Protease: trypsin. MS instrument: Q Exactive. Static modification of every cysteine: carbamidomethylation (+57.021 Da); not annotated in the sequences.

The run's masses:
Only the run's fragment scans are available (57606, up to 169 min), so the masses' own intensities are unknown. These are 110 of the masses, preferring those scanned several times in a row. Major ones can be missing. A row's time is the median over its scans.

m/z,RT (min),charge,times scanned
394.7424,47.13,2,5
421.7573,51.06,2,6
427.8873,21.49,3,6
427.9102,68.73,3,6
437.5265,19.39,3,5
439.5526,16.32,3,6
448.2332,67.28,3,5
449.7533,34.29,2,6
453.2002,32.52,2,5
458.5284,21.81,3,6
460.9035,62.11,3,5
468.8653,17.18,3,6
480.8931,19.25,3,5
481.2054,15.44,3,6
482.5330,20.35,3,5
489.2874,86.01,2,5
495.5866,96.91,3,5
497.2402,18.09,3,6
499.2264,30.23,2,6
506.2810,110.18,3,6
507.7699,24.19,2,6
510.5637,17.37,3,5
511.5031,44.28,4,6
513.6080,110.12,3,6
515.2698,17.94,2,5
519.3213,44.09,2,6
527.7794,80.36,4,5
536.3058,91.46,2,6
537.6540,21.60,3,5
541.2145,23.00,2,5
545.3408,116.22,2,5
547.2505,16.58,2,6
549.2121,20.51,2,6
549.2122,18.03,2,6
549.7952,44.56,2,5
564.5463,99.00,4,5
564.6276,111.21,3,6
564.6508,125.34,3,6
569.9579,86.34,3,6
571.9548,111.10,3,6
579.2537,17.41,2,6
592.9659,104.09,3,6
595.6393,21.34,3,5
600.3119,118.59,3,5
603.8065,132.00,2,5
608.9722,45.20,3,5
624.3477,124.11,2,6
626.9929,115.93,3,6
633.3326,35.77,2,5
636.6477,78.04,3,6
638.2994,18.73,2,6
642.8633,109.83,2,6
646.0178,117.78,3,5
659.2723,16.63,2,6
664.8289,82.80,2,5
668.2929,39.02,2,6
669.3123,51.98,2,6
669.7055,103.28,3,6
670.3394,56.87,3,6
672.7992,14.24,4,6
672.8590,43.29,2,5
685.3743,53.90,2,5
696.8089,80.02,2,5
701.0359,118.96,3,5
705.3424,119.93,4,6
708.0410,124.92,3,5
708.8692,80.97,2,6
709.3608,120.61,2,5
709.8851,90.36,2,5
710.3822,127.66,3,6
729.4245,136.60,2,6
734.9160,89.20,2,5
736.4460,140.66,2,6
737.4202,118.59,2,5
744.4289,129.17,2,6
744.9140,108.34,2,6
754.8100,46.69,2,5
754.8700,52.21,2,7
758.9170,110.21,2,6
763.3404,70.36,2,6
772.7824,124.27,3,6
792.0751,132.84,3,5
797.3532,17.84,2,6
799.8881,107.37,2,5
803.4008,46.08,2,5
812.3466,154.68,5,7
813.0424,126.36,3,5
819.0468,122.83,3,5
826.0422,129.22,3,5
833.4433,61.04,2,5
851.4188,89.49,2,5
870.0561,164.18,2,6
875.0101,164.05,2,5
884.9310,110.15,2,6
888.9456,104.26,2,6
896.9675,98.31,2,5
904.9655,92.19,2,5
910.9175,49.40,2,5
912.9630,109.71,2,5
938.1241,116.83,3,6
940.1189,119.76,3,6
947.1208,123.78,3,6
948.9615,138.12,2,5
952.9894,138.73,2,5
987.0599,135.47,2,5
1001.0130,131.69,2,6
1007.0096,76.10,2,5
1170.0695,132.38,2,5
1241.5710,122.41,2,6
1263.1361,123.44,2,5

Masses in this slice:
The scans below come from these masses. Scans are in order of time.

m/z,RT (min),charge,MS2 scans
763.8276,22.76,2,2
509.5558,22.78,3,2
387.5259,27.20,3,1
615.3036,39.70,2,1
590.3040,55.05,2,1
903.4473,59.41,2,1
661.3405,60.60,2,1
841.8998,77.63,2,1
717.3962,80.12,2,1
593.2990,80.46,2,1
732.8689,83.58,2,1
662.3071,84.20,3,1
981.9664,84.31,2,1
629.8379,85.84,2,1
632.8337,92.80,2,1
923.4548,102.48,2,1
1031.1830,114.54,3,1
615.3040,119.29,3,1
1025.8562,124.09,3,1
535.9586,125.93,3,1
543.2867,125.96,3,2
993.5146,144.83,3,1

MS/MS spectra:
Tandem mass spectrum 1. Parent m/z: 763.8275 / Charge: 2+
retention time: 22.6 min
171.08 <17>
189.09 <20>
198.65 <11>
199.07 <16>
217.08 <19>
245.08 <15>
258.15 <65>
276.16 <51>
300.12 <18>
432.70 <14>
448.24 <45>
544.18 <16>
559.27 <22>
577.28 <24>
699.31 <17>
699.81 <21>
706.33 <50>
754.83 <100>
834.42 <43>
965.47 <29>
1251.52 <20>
Peaks accounted for: {"y2 +EK": 276.16, "y4 +TA": 448.24, "y5 +E": 577.28, "y6 +E": 706.33, "y7 +K": 834.42, "y8 +M": 965.47, "y12^2": 699.31, "b2 +ES": 217.08, "b11": 1251.52, "y2-H2O": 258.15, "y5-H2O": 559.27, "b2-H2O": 199.07, "b3-H2O": 300.12, "b5-H2O": 544.18, "a2": 189.09, "parent-H2O^2": 754.83, "int(DE)": 245.08, "y12^2 13C": 699.81}
Likeliest peptide: ESTDEMKEETAEK
Assignment confidence: 0.99

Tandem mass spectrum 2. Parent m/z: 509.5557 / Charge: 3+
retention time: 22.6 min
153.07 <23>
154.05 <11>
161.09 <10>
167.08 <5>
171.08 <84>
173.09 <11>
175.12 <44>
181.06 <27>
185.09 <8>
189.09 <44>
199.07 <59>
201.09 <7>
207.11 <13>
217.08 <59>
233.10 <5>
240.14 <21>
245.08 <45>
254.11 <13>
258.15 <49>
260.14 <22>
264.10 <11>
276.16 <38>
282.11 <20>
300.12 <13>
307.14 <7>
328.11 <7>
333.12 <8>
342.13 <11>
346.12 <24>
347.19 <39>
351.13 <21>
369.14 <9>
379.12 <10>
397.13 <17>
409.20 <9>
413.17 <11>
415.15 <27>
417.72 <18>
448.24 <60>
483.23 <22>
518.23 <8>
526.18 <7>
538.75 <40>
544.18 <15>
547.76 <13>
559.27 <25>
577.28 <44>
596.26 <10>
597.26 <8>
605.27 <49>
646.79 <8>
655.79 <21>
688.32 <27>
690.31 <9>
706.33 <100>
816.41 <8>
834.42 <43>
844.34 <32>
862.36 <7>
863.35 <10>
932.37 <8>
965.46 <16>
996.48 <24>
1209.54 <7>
Same neutral mass as scan 1, in a different charge state and at about the same time. Recurring here: that scan's b2, y2, y4, y5, y6, y7 and y8.
Peaks accounted for: {"y2 +EK": 276.16, "y3 +A": 347.19, "y4 +T": 448.24, "y5 +E": 577.28, "y6 +E": 706.33, "y7 +K": 834.42, "y7^2": 417.72, "y8 +M": 965.46, "y8^2": 483.23, "y9^2 +E": 547.76, "y10 +D": 1209.54, "y10^2": 605.27, "y11^2 +T": 655.79, "b2 +ES": 217.08, "y2-H2O": 258.15, "y5-H2O": 559.27, "y6-H2O": 688.32, "y7-H2O": 816.41, "y7-NH3^2": 409.20, "y9-H2O^2": 538.75, "y10-H2O^2": 596.26, "y11-H2O^2": 646.79, "y12-H2O^2": 690.31, "b2-H2O": 199.07, "b3-H2O": 300.12, "b4-H2O": 415.15, "b5-H2O": 544.18, "b8-H2O": 932.37, "a2": 189.09, "int(TA)": 173.09, "int(AE)": 201.09, "int(DE)": 245.08, "int(MK)": 260.14, "int(TDE-H2O)": 328.11, "int(TDE)": 346.12, "int(EMKE)": 518.23}
Likeliest peptide: ESTDEMKEETAEK
Assignment confidence: 0.99

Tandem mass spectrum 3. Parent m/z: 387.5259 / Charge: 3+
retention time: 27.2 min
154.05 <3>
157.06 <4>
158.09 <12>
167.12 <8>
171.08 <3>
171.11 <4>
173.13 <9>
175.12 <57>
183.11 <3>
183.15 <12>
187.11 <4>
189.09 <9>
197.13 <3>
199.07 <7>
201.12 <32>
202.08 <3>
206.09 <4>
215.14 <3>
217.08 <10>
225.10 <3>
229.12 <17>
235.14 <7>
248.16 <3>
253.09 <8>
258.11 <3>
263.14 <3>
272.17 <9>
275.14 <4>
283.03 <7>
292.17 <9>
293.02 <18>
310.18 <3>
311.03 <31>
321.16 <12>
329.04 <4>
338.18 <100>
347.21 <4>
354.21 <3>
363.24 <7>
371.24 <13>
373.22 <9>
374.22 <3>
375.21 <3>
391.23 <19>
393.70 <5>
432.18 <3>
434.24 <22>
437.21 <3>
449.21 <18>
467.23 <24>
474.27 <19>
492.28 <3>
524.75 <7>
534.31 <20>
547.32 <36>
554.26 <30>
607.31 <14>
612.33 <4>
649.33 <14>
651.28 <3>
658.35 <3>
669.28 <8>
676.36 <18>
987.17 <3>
Peaks accounted for: {"y1 +R": 175.12, "y3 +PV": 371.24, "y4 +Y": 534.31, "y5 +D": 649.33, "y6^2 +H": 393.70, "y7^2 +S": 437.21, "b2 +LS": 201.12, "y1-NH3": 158.09, "y3-NH3": 354.21, "b2-H2O": 183.11, "a2": 173.13}
Likeliest peptide: LSSSHDYPVR
Assignment confidence: 0.95

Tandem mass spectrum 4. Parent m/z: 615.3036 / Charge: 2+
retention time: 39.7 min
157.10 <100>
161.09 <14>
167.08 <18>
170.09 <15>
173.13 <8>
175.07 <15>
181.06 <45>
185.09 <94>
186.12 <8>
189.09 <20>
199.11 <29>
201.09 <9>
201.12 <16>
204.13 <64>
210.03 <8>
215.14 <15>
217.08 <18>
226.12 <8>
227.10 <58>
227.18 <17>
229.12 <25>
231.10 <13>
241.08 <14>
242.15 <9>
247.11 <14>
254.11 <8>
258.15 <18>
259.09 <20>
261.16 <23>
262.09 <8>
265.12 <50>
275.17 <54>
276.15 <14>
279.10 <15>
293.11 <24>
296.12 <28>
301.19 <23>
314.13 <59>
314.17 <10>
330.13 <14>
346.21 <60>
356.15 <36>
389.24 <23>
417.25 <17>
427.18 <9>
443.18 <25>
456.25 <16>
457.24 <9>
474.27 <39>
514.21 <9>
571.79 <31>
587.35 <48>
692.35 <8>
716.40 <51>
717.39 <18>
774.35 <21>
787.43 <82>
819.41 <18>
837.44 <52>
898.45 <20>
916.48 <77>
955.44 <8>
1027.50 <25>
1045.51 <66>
Peaks accounted for: {"y2 +GK": 204.13, "y3 +A": 275.17, "y4 +A": 346.21, "y5 +Q": 474.27, "y6 +L": 587.35, "y7 +E": 716.40, "y8 +A": 787.43, "y9 +E": 916.48, "y10 +E": 1045.51, "y11^2 +P": 571.79, "b2 +SP": 185.09, "b3 +E": 314.13, "b4 +E": 443.18, "b5 +A": 514.21, "b9": 955.44, "y2-H2O": 186.12, "y3-NH3": 258.15, "y5-NH3": 457.24, "y10-H2O": 1027.50, "b2-H2O": 167.08, "b3-H2O": 296.12, "a2": 157.10, "int(PE-CO)": 199.11, "int(EA)": 201.09, "int(PE)": 227.10, "int(EE-CO)": 231.10, "int(EE-H2O)": 241.08, "int(LQ)": 242.15, "int(EE)": 259.09, "int(AEL)": 314.17, "int(EEA)": 330.13, "int(PEE)": 356.15, "int(PEEA)": 427.18}
Likeliest peptide: SPEEAELQAAGK
Assignment confidence: 0.99

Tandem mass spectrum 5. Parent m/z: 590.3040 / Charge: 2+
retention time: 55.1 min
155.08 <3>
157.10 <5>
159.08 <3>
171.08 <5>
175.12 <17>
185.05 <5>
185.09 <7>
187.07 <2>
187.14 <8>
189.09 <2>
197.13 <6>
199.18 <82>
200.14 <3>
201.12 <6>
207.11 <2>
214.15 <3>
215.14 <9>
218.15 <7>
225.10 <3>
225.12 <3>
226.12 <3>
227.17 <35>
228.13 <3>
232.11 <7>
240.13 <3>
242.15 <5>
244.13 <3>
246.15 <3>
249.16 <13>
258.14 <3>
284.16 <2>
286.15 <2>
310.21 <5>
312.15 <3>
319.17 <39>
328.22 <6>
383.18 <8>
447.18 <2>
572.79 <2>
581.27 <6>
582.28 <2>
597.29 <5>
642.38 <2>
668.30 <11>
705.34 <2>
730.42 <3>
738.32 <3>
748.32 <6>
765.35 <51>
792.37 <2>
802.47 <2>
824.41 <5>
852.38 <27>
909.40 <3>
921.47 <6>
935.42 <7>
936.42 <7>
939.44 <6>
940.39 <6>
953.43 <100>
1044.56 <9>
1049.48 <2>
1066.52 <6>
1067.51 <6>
Peaks accounted for: {"y1 +R": 175.12, "y3 +GS": 319.17, "y5 +FD": 581.27, "y6 +S": 668.30, "y7 +P": 765.35, "y7^2": 383.18, "y8 +S": 852.38, "y9 +T": 953.43, "y10 +I": 1066.52, "b2 +II": 227.17, "b3 +T": 328.22, "y7-NH3": 748.32, "y9-H2O": 935.42, "y10-NH3": 1049.48, "b3-H2O": 310.21, "a2": 199.18, "int(SP-CO)": 157.10, "int(TS-H2O)": 171.08, "int(SP)": 185.09, "int(IT-CO)": 187.14, "int(TS)": 189.09, "int(IT-H2O)": 197.13, "int(IT)": 215.14, "int(PSFD)": 447.18, "y9-H2O 13C": 936.42, "y10 13C": 1067.51}
Likeliest peptide: IITSPSFDGSR
Assignment confidence: 0.99

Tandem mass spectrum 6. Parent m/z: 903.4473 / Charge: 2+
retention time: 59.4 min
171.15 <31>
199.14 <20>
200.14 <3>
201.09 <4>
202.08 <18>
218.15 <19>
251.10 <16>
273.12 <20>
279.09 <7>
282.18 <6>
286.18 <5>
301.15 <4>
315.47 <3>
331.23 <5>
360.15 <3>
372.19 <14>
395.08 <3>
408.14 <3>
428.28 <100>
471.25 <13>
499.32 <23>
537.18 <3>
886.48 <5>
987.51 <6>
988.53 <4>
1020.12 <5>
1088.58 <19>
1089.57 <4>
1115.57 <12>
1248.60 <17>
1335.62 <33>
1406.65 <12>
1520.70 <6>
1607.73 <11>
Peaks accounted for: {"y2 +AK": 218.15, "y3 +L": 331.23, "y4 +P": 428.28, "y5 +A": 499.32, "y8 +NCL": 886.48, "y9 +T": 987.51, "y10 +T": 1088.58, "y11 +C": 1248.60, "y12 +S": 1335.62, "b5": 471.25, "y2-H2O": 200.14, "b3-H2O": 282.18, "int(SN)": 202.08, "int(VSN)": 301.15}
Likeliest peptide: LVSNGSCTTNCLAPLAK
Assignment confidence: 0.99

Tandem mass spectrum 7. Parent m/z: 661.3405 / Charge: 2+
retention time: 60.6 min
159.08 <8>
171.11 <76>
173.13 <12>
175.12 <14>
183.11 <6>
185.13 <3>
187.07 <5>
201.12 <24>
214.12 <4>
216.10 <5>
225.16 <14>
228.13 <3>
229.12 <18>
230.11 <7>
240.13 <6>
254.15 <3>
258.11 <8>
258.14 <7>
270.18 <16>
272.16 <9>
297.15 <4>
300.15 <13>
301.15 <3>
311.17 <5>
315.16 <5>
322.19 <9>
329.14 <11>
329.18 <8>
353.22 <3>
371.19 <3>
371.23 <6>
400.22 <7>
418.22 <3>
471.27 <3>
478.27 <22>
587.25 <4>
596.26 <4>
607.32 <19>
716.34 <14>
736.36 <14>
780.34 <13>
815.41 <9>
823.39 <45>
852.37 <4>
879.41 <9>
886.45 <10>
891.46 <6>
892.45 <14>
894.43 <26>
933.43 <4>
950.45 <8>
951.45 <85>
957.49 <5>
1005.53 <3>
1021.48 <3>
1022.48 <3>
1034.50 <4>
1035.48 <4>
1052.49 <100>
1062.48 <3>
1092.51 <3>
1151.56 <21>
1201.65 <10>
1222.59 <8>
Peaks accounted for: {"y1 +R": 175.12, "y2 +F": 322.19, "y4 +GV": 478.27, "y5 +E": 607.32, "y6 +E": 736.36, "y7 +S": 823.39, "y8 +A": 894.43, "y9 +G": 951.45, "y10 +T": 1052.49, "y11 +V": 1151.56, "y12 +A": 1222.59, "b2 +VA": 171.11, "b3 +V": 270.18, "b4 +T": 371.23, "y9-H2O": 933.43, "b4-H2O": 353.22, "int(TG)": 159.08, "int(VT-CO)": 173.13, "int(VT-H2O)": 183.11, "int(EG)": 187.07, "int(VT)": 201.12, "int(GAS)": 216.10, "int(TGA)": 230.11, "int(VTG-H2O)": 240.13, "int(AVT-H2O)": 254.15, "int(VTG)": 258.14, "int(AVT)": 272.16, "int(AVTG)": 329.18}
Likeliest peptide: VAVTGASEEGVFR
Assignment confidence: 0.99

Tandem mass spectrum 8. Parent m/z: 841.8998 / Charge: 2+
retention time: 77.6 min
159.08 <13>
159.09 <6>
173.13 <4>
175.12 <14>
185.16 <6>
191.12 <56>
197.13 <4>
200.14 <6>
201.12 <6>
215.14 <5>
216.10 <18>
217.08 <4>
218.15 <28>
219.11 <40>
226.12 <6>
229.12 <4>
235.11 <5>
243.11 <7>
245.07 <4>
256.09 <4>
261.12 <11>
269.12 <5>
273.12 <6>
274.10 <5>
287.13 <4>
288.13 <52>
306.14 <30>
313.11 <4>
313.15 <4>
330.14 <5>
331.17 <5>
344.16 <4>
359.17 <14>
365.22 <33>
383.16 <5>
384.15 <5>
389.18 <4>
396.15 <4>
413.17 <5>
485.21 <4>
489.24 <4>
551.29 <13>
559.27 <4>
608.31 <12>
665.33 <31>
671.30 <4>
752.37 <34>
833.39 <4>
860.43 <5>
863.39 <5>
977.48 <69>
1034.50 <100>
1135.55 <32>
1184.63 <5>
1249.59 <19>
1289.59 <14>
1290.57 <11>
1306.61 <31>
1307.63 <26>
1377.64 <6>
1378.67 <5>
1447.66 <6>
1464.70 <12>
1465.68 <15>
Peaks accounted for: {"y2 +AK": 218.15, "y3 +F": 365.22, "y4 +W": 551.29, "y5 +G": 608.31, "y6 +G": 665.33, "y7 +S": 752.37, "y9 +PQ": 977.48, "y9^2": 489.24, "y10 +G": 1034.50, "y11 +T": 1135.55, "y12 +N": 1249.59, "y13 +G": 1306.61, "y14 +A": 1377.64, "b2 +AF": 219.11, "b3 +S": 306.14, "y2-H2O": 200.14, "y2-NH3": 201.12, "y11-H2O^2": 559.27, "y13-NH3": 1289.59, "y15-NH3": 1447.66, "b3-H2O": 288.13, "b4-H2O": 359.17, "a2": 191.12, "parent-NH3^2": 833.39, "int(SA)": 159.08, "int(NT)": 216.10, "int(PQ)": 226.12, "int(FS)": 235.11, "int(AGN)": 243.11, "int(GNT)": 273.12, "int(PQS)": 313.15, "int(SAGN)": 330.14, "int(AGNT)": 344.16, "imm W": 159.09}
Likeliest peptide: AFSAGNTGPQSGGWFAK
Assignment confidence: 0.99

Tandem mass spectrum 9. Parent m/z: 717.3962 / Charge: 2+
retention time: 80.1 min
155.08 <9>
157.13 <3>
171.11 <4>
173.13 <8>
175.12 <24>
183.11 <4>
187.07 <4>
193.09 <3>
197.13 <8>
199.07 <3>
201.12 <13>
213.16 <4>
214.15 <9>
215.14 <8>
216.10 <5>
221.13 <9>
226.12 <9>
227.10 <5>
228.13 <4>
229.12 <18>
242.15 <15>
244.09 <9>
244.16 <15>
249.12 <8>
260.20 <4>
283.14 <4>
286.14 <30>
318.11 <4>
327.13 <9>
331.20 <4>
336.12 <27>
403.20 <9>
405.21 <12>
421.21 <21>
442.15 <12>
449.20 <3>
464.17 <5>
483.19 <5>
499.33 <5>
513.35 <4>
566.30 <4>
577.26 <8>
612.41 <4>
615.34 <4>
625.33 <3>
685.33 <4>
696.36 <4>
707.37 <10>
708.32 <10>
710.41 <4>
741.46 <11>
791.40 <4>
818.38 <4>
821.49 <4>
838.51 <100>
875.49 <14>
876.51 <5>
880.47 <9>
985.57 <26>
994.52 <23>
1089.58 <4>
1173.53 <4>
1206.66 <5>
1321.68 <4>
Peaks accounted for: {"y2 +PK": 244.16, "y4 +VR": 499.33, "y5 +I": 612.41, "y6 +E": 741.46, "y7 +P": 838.51, "y8 +F": 985.57, "b2 +ID": 229.12, "b3 +G": 286.14, "b4 +Y": 449.20, "a2": 201.12, "a4": 421.21, "int(DGY)": 336.12}
Likeliest peptide: IDGYFPEIVRPK
Assignment confidence: 0.99

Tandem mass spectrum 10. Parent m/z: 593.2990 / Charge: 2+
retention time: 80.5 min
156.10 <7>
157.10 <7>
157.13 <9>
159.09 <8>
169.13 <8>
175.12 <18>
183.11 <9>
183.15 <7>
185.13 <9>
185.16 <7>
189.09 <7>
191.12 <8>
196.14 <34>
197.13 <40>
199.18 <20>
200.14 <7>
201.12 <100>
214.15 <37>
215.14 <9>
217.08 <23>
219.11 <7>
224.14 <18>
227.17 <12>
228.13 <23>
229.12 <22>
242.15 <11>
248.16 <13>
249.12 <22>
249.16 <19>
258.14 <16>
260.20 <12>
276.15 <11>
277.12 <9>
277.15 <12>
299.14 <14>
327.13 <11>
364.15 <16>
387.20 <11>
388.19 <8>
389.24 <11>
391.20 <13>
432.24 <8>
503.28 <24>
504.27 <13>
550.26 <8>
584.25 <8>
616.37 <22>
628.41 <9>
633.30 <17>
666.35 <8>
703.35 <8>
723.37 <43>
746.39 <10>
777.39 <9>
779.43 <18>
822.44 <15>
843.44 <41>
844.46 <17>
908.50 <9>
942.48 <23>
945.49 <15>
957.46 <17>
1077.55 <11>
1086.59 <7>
Peaks accounted for: {"y1 +R": 175.12, "y6": 666.35, "y7 +G": 723.37, "y8 +V": 822.44, "b2 +TD": 217.08, "b3 +F": 364.15, "a2": 189.09}
Likeliest peptide: TDFVGFTVSGR
Assignment confidence: 0.85

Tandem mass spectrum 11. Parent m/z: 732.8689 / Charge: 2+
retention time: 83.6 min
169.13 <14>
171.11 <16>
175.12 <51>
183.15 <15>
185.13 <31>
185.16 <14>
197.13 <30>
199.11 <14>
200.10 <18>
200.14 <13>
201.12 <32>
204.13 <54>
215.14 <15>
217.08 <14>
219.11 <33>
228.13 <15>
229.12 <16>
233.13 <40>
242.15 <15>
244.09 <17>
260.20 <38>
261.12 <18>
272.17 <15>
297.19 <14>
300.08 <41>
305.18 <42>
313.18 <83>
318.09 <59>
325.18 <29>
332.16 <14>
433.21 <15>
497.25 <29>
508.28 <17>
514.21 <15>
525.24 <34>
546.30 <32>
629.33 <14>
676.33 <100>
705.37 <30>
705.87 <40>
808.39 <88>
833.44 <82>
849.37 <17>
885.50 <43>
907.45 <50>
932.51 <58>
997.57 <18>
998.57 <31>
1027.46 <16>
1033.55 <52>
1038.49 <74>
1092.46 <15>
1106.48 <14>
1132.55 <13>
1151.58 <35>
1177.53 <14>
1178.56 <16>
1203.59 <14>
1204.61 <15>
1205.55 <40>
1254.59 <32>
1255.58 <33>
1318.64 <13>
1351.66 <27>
Peaks accounted for: {"y1 +R": 175.12, "y4 +SGN": 433.21, "y5 +L": 546.30, "y8 +TSV": 833.44, "y9 +V": 932.51, "y10 +T": 1033.55, "b3 +DSD": 318.09, "b3-H2O": 300.08, "b5-H2O": 514.21}
Likeliest peptide: DSDLTVTSVLSGNR selected as M+1
Assignment confidence: 0.99

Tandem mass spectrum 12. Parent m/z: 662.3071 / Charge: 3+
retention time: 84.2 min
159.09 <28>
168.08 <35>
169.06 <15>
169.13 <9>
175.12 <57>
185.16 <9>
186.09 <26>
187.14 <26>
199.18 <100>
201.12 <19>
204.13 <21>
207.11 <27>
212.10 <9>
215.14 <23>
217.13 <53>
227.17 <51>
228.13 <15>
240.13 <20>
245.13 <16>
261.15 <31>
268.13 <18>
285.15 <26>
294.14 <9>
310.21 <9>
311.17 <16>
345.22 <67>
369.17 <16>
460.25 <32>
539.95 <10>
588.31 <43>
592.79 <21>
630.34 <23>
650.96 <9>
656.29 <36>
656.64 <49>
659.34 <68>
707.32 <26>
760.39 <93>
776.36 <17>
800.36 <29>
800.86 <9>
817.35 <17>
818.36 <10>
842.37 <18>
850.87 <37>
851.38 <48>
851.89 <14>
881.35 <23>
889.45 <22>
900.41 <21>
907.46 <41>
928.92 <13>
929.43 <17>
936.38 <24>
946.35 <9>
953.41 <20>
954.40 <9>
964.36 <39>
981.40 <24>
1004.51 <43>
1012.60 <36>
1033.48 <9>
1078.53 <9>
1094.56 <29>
Peaks accounted for: {"y1 +R": 175.12, "y3 +VA": 345.22, "y4 +D": 460.25, "y5 +Q": 588.31, "y6 +A": 659.34, "y7 +T": 760.39, "y8 +F": 907.46, "y9 +P": 1004.51, "y13^2": 707.32, "y15^2 +TW": 850.87, "y16^2 +V": 900.41, "y17^2 +G": 928.92, "b2 +QG": 186.09, "b3 +V": 285.15, "b9": 981.40, "y8-H2O": 889.45, "y15-NH3^2": 842.37, "b2-H2O": 168.08, "b2-NH3": 169.06, "b3-NH3": 268.13, "b4-NH3": 369.17, "b9-NH3": 964.36, "parent-H2O^3": 656.29, "int(VT)": 201.12, "int(PF-CO)": 217.13, "int(PF)": 245.13, "imm W": 159.09, "y15^2 13C": 851.38}
Likeliest peptide: QGVTWNDGTPFTAQDVAR plus a sodium ion in place of a proton (+21.982 Da), site not determined
Assignment confidence: 0.90

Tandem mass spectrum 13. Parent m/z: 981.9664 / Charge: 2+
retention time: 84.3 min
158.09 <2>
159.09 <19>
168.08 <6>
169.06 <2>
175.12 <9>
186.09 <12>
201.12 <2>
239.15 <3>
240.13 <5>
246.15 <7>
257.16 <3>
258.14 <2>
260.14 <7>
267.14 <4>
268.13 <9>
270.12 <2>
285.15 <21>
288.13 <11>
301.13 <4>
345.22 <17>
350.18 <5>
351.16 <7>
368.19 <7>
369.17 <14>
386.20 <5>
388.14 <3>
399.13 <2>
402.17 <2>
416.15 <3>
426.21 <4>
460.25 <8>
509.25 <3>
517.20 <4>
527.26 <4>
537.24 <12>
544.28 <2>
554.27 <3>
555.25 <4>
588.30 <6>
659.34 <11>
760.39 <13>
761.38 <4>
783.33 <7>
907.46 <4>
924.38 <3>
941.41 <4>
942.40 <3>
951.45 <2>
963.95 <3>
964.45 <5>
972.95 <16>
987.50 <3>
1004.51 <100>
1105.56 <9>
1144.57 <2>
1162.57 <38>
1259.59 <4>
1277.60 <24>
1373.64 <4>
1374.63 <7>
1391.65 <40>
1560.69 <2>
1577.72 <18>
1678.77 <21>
Against scan 12, the neutral mass is about 21.98 Da lighter. Recurring here: scan 12's y1, y3, y4, y5, y6, y7, y8 and y9.
Peaks accounted for: {"y1 +R": 175.12, "y2 +A": 246.15, "y3 +V": 345.22, "y4 +D": 460.25, "y5 +Q": 588.30, "y6 +A": 659.34, "y7 +T": 760.39, "y8 +F": 907.46, "y9 +P": 1004.51, "y10 +T": 1105.56, "y11 +G": 1162.57, "y12 +D": 1277.60, "y13 +N": 1391.65, "y14 +W": 1577.72, "y15 +T": 1678.77, "b2 +QG": 186.09, "b3 +V": 285.15, "b4 +T": 386.20, "y10-H2O^2": 544.28, "y11-H2O": 1144.57, "y12-H2O": 1259.59, "y13-H2O": 1373.64, "y13-NH3": 1374.63, "y14-NH3": 1560.69, "b2-H2O": 168.08, "b2-NH3": 169.06, "b3-H2O": 267.14, "b3-NH3": 268.13, "b4-H2O": 368.19, "b4-NH3": 369.17, "b5-H2O": 554.27, "b5-NH3": 555.25, "b7-H2O": 783.33, "b9-H2O": 941.41, "a2": 158.09, "a3": 257.16, "parent-H2O^2": 972.95, "int(VT)": 201.12, "int(GVT-H2O)": 240.13, "int(GVT)": 258.14, "int(TW-CO)": 260.14, "int(TW-H2O)": 270.12, "int(TW)": 288.13, "int(WN)": 301.13, "int(NDGT)": 388.14, "int(TWN)": 402.17, "int(WND)": 416.15, "int(TWND)": 517.20, "imm W": 159.09}
Likeliest peptide: QGVTWNDGTPFTAQDVAR
Assignment confidence: 0.99

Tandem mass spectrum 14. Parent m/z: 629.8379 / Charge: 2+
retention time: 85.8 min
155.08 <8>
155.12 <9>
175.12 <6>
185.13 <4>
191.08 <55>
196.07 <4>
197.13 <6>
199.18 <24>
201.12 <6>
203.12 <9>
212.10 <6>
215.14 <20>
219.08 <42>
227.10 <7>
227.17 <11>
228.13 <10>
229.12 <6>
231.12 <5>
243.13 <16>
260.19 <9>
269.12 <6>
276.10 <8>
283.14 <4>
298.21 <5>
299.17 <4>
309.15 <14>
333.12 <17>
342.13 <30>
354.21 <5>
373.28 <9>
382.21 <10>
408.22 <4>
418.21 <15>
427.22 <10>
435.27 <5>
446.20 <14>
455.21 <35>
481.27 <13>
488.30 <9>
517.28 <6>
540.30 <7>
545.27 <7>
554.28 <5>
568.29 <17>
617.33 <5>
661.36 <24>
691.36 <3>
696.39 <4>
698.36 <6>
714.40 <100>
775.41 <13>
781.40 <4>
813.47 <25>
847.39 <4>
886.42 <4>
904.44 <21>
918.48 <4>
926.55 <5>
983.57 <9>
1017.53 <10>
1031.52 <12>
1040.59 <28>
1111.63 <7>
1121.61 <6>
Peaks accounted for: {"y2 +IK": 260.19, "y3 +L": 373.28, "y4 +D": 488.30, "y6 +PE": 714.40, "y7 +V": 813.47, "y8 +L": 926.55, "y9 +G": 983.57, "y10 +G": 1040.59, "y11 +A": 1111.63, "b2 +M[Oxidation]A": 219.08, "b3 +G": 276.10, "b4 +G": 333.12, "b5 +L": 446.20, "b6 +V": 545.27, "y6-H2O": 696.39, "b2-CH4SO": 155.08, "b3-CH4SO": 212.10, "b4-CH4SO": 269.12, "b5-CH4SO": 382.21, "b6-CH4SO": 481.27, "a2": 191.08, "a5": 418.21, "a6": 517.28, "int(VP)": 197.13, "int(LI-CO)": 199.18, "int(DL-CO)": 201.12, "int(PE)": 227.10, "int(LI)": 227.17, "int(GGL)": 228.13, "int(DL)": 229.12, "int(AGGL)": 299.17, "int(PED)": 342.13, "int(PEDL)": 455.21, "int(PEDLI)": 568.29}
Likeliest peptide: M[Oxidation]AGGLVPEDLIK
Assignment confidence: 0.99

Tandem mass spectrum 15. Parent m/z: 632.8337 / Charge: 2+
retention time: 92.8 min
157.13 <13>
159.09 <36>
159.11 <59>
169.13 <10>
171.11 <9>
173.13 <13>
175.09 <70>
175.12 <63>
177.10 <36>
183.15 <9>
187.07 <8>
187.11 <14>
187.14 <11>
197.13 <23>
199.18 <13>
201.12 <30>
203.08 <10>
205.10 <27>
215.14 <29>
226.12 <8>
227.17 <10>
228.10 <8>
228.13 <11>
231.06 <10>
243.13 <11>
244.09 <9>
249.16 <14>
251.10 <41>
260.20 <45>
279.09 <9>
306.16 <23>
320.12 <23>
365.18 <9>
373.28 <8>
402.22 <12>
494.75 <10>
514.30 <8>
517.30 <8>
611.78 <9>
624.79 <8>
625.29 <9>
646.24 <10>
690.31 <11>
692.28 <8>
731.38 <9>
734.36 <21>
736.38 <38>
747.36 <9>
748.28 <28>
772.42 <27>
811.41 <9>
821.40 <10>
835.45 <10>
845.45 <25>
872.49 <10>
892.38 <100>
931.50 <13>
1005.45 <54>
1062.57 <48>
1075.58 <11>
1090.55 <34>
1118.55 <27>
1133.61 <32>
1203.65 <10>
Peaks accounted for: {"y2 +IK": 260.20, "y3 +L": 373.28, "y6 +PE[Cation:Na]D": 736.38, "y7 +V": 835.45, "y10 +GGL": 1062.57, "y11 +A": 1133.61, "b2 +MA": 203.08, "b9": 892.38, "b10 +L": 1005.45, "b11 +I": 1118.55, "y8-NH3": 931.50, "a2": 175.09, "a11": 1090.55, "int(GGL)": 228.13}
Likeliest peptide: MAGGLVPEDLIK, carrying a sodium ion in place of a proton (+21.982 Da) at an undetermined site
Assignment confidence: 0.90

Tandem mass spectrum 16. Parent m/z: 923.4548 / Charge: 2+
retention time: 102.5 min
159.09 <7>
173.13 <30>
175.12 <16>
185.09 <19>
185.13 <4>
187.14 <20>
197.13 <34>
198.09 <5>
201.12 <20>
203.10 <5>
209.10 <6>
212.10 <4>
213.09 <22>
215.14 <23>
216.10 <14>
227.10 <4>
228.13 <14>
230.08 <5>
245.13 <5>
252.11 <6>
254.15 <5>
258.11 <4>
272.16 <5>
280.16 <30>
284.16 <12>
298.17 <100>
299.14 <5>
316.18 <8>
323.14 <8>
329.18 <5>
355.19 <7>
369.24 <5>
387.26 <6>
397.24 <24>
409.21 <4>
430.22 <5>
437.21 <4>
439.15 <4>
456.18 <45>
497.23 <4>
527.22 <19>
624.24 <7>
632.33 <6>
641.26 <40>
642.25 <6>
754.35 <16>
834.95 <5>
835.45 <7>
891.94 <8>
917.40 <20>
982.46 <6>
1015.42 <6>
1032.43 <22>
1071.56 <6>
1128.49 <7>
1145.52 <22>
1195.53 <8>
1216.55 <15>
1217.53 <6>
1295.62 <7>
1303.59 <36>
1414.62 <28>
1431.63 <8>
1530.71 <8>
Peaks accounted for: {"y4": 456.18, "y5 +A": 527.22, "y6 +N": 641.26, "y7 +I": 754.35, "y8 +Y": 917.40, "y9 +D": 1032.43, "y10 +I": 1145.52, "y11 +A": 1216.55, "y12 +S": 1303.59, "y13 +Q": 1431.63, "y14 +V": 1530.71, "b2 +IT": 215.14, "b3 +T": 316.18, "y4-NH3": 439.15, "y6-NH3": 624.24, "y9-NH3": 1015.42, "y10-NH3": 1128.49, "y13-NH3": 1414.62, "b2-H2O": 197.13, "b3-H2O": 298.17, "b4-H2O": 397.24, "a2": 187.14, "int(TV-CO)": 173.13, "int(TT-H2O)": 185.09, "int(AI)": 185.13, "int(QS-H2O)": 198.09, "int(TV)": 201.12, "int(TT)": 203.10, "int(AH)": 209.10, "int(QS)": 216.10, "int(VQ)": 228.13, "int(ND)": 230.08, "int(HN)": 252.11, "int(SAI-H2O)": 254.15, "int(SAI)": 272.16, "int(NAH)": 323.14, "int(TVQ)": 329.18, "int(TTVQ)": 430.22}
Likeliest peptide: ITTVQSAIDYINAHNDA
Assignment confidence: 0.99

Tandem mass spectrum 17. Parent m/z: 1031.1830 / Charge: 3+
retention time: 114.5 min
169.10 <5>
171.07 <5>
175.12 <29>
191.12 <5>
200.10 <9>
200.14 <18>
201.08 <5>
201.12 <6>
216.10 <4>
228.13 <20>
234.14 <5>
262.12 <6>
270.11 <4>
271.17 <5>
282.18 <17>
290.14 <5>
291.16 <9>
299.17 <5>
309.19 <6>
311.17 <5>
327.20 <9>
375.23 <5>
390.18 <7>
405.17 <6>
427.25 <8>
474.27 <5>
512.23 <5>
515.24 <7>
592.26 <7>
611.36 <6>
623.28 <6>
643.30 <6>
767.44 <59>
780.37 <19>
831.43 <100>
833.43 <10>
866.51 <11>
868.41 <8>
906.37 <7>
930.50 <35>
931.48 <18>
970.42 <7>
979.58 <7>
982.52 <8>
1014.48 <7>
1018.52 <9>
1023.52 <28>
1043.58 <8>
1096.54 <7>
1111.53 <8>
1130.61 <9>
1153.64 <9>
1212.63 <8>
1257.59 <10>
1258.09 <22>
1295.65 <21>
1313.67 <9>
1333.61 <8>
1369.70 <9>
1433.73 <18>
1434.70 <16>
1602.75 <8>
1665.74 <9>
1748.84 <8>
Peaks accounted for: {"y1 +R": 175.12, "y2 +D": 290.14, "y4 +AI": 474.27, "y7 +PM[Oxidation]I": 831.43, "y8 +V": 930.50, "y9 +L": 1043.58, "y10 +S": 1130.61, "y13 +DTS": 1433.73, "b2 +QV": 228.13, "b3 +V": 327.20, "y7-CH4SO": 767.44, "y8-CH4SO": 866.51, "b3-H2O": 309.19, "b8-NH3": 868.41, "a2": 200.14}
Likeliest peptide: QVVNSQQTNEGLNFVDTSSLVPM[Oxidation]IAIDR
Assignment confidence: 0.90

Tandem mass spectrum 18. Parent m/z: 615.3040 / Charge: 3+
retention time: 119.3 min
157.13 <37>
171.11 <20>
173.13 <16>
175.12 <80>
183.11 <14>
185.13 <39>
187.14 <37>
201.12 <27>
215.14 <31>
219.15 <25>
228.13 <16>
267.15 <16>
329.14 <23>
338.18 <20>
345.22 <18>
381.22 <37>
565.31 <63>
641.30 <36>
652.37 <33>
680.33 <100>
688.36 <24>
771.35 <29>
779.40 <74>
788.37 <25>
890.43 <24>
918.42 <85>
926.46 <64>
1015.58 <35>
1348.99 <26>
Peaks accounted for: {"y1 +R": 175.12, "y2 +Y": 338.18, "y4 +NI": 565.31, "y5 +D": 680.33, "y6 +V": 779.40, "y7 +F": 926.46, "b7": 771.35, "b8 +F": 918.42, "a8": 890.43, "int(NI)": 228.13, "int(VDN)": 329.14}
Likeliest peptide: DDGRDVLFFVDNIYR
Assignment confidence: 0.99

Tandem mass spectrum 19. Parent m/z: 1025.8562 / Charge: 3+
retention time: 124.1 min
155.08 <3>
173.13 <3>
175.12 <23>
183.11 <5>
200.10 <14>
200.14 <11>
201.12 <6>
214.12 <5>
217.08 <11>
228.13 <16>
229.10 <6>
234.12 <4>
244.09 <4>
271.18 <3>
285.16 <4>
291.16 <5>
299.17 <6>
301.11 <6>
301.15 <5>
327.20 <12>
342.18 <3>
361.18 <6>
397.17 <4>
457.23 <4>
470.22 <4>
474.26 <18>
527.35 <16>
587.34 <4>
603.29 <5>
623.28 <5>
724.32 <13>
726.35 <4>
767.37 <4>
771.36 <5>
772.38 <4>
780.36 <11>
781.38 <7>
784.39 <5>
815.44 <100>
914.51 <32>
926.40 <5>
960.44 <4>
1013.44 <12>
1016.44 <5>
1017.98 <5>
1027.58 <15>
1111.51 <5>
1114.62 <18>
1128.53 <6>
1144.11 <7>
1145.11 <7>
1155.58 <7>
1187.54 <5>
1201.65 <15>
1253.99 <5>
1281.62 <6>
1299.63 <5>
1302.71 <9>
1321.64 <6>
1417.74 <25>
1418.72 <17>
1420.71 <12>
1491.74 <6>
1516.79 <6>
Compared with scan 17, this peptide measures about 15.98 Da lighter. Shared peaks include scan 17's b2, b3, y1 and y4. Shifted by that mass: that scan's y7 to 815.44, y8 to 914.51, y9 to 1027.58, y10 to 1114.62, y13 to 1417.74.
Peaks accounted for: {"y1 +R": 175.12, "y4 +AID": 474.26, "y5 +I": 587.34, "y7 +PM": 815.44, "y8 +V": 914.51, "y9 +L": 1027.58, "y10 +S": 1114.62, "y11 +S": 1201.65, "y12 +T": 1302.71, "y13 +D": 1417.74, "y14 +V": 1516.79, "b2 +QV": 228.13, "b3 +V": 327.20, "b7": 784.39, "b10 +TNE": 1128.53, "y4-NH3": 457.23, "b7-NH3": 767.37, "b10-NH3": 1111.51, "b12-NH3": 1281.62, "a2": 200.14, "int(SL-CO)": 173.13, "int(SL-H2O)": 183.11, "int(SL)": 201.12, "int(VN)": 214.12, "int(DT)": 217.08, "int(PM)": 229.10, "int(NE)": 244.09, "int(GLN)": 285.16, "int(NEG)": 301.11, "int(VNS)": 301.15, "int(PMI)": 342.18, "int(NFV)": 361.18}
Likeliest peptide: QVVNSQQTNEGLNFVDTSSLVPMIAIDR
Assignment confidence: 0.99

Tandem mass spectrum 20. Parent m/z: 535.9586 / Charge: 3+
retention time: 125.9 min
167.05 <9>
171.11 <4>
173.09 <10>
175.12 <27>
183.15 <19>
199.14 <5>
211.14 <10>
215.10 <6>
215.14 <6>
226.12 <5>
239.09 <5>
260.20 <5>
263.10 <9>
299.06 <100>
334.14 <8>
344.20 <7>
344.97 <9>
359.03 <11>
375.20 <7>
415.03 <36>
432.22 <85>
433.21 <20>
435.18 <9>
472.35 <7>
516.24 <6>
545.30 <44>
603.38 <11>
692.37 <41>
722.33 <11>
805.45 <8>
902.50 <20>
Peaks accounted for: {"y1 +R": 175.12, "y3 +AE": 375.20, "y4 +G": 432.22, "y5 +L": 545.30, "y6 +F": 692.37, "y7 +L": 805.45, "y8 +P": 902.50, "b2 +TA": 173.09, "b4 +FD": 435.18, "b5-H2O": 516.24, "int(VA)": 171.11, "int(PL-CO)": 183.15, "int(VV)": 199.14, "int(PL)": 211.14, "int(DV)": 215.10, "int(FD)": 263.10, "int(AFD)": 334.14}
Likeliest peptide: TAFDVVAPLFLGAER
Assignment confidence: 0.99

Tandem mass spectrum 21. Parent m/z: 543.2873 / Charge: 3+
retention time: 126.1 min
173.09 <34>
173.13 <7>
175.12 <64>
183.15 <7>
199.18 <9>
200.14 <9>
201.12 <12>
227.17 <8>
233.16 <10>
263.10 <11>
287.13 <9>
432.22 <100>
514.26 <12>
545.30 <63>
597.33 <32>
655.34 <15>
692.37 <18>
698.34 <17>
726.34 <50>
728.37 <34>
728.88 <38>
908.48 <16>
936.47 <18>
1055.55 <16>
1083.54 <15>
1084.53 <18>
Peaks accounted for: {"y1 +R": 175.12, "y4 +GAE": 432.22, "y5 +L": 545.30, "y6 +F": 692.37, "y13^2": 728.37, "b2 +TA": 173.09, "b7": 726.34, "b9 +PL": 936.47, "b10 +F": 1083.54, "y2-NH3": 287.13, "a7": 698.34, "a9": 908.48, "a10": 1055.55, "y13^2 13C": 728.88}
Likeliest peptide: TAFDVVAPLFLGAER with a sodium ion in place of a proton (+21.982 Da) (unlocalised)
Assignment confidence: 0.40

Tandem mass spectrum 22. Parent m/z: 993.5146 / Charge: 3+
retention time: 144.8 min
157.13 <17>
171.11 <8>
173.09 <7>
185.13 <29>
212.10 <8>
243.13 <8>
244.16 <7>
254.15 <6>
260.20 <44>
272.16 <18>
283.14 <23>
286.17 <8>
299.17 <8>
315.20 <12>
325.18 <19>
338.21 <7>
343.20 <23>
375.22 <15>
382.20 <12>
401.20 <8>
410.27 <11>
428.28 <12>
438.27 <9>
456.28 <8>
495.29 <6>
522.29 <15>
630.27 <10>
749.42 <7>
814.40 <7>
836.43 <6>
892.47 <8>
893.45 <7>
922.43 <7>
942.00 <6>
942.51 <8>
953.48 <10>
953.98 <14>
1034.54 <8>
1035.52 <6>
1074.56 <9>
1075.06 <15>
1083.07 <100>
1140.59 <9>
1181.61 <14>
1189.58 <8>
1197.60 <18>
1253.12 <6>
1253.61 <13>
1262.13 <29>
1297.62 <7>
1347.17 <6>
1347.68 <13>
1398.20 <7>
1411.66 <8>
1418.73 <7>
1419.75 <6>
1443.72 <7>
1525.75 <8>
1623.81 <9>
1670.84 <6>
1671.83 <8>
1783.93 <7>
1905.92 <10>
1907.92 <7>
Peaks accounted for: {"y2 +LK": 260.20, "y3 +D": 375.22, "y4 +F": 522.29, "y6 +NL": 749.42, "y9 +RFE": 1181.61, "y11 +FD": 1443.72, "y13 +NI": 1670.84, "y14 +I": 1783.93, "y14^2": 892.47, "y15^2 +V": 942.00, "y17^2 +GQ": 1034.54, "y18^2 +P": 1083.07, "y20^2 +ND": 1197.60, "y21^2 +E": 1262.13, "y23^2 +GI": 1347.17, "b2 +LA": 185.13, "b3 +T": 286.17, "b4 +G": 343.20, "b5 +I": 456.28, "y18-NH3^2": 1074.56, "y21-H2O^2": 1253.12, "y21-NH3^2": 1253.61, "b4-H2O": 325.18, "b5-H2O": 438.27, "a2": 157.13, "a4": 315.20, "a5": 428.28, "int(GI)": 171.11, "int(AT)": 173.09, "int(IE)": 243.13, "int(TGI-H2O)": 254.15, "int(TGI)": 272.16, "int(PGQ)": 283.14, "int(PGQV)": 382.20, "int(TGIE)": 401.20, "int(PGQVI)": 495.29, "y18-NH3^2 13C": 1075.06, "y23^2 13C": 1347.68}
Likeliest peptide: LATGIENDPGQVINIFDRFENLFDLK
Assignment confidence: 0.99

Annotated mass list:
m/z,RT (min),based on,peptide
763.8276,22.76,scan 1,ESTDEMKEETAEK
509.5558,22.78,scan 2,ESTDEMKEETAEK
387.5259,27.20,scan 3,LSSSHDYPVR
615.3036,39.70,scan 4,SPEEAELQAAGK
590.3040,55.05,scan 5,IITSPSFDGSR
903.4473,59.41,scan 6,LVSNGSCTTNCLAPLAK
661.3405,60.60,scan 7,VAVTGASEEGVFR
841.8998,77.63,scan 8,AFSAGNTGPQSGGWFAK
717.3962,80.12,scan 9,IDGYFPEIVRPK
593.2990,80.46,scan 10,TDFVGFTVSGR
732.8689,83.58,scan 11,DSDLTVTSVLSGNR selected as M+1
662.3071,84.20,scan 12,"QGVTWNDGTPFTAQDVAR, carrying a sodium ion in place of a proton (+21.982 Da) at an undetermined site"
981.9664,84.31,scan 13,QGVTWNDGTPFTAQDVAR
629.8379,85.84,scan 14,M[Oxidation]AGGLVPEDLIK
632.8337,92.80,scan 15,"MAGGLVPEDLIK plus a sodium ion in place of a proton (+21.982 Da), site not determined"
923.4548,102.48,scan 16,ITTVQSAIDYINAHNDA
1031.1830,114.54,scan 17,QVVNSQQTNEGLNFVDTSSLVPM[Oxidation]IAIDR
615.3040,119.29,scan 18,DDGRDVLFFVDNIYR
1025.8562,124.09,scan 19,QVVNSQQTNEGLNFVDTSSLVPMIAIDR
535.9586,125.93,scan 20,TAFDVVAPLFLGAER
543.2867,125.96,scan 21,TAFDVVAPLFLGAER with a sodium ion in place of a proton (+21.982 Da); the site is not settled (only a guess)
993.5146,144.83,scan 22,LATGIENDPGQVINIFDRFENLFDLK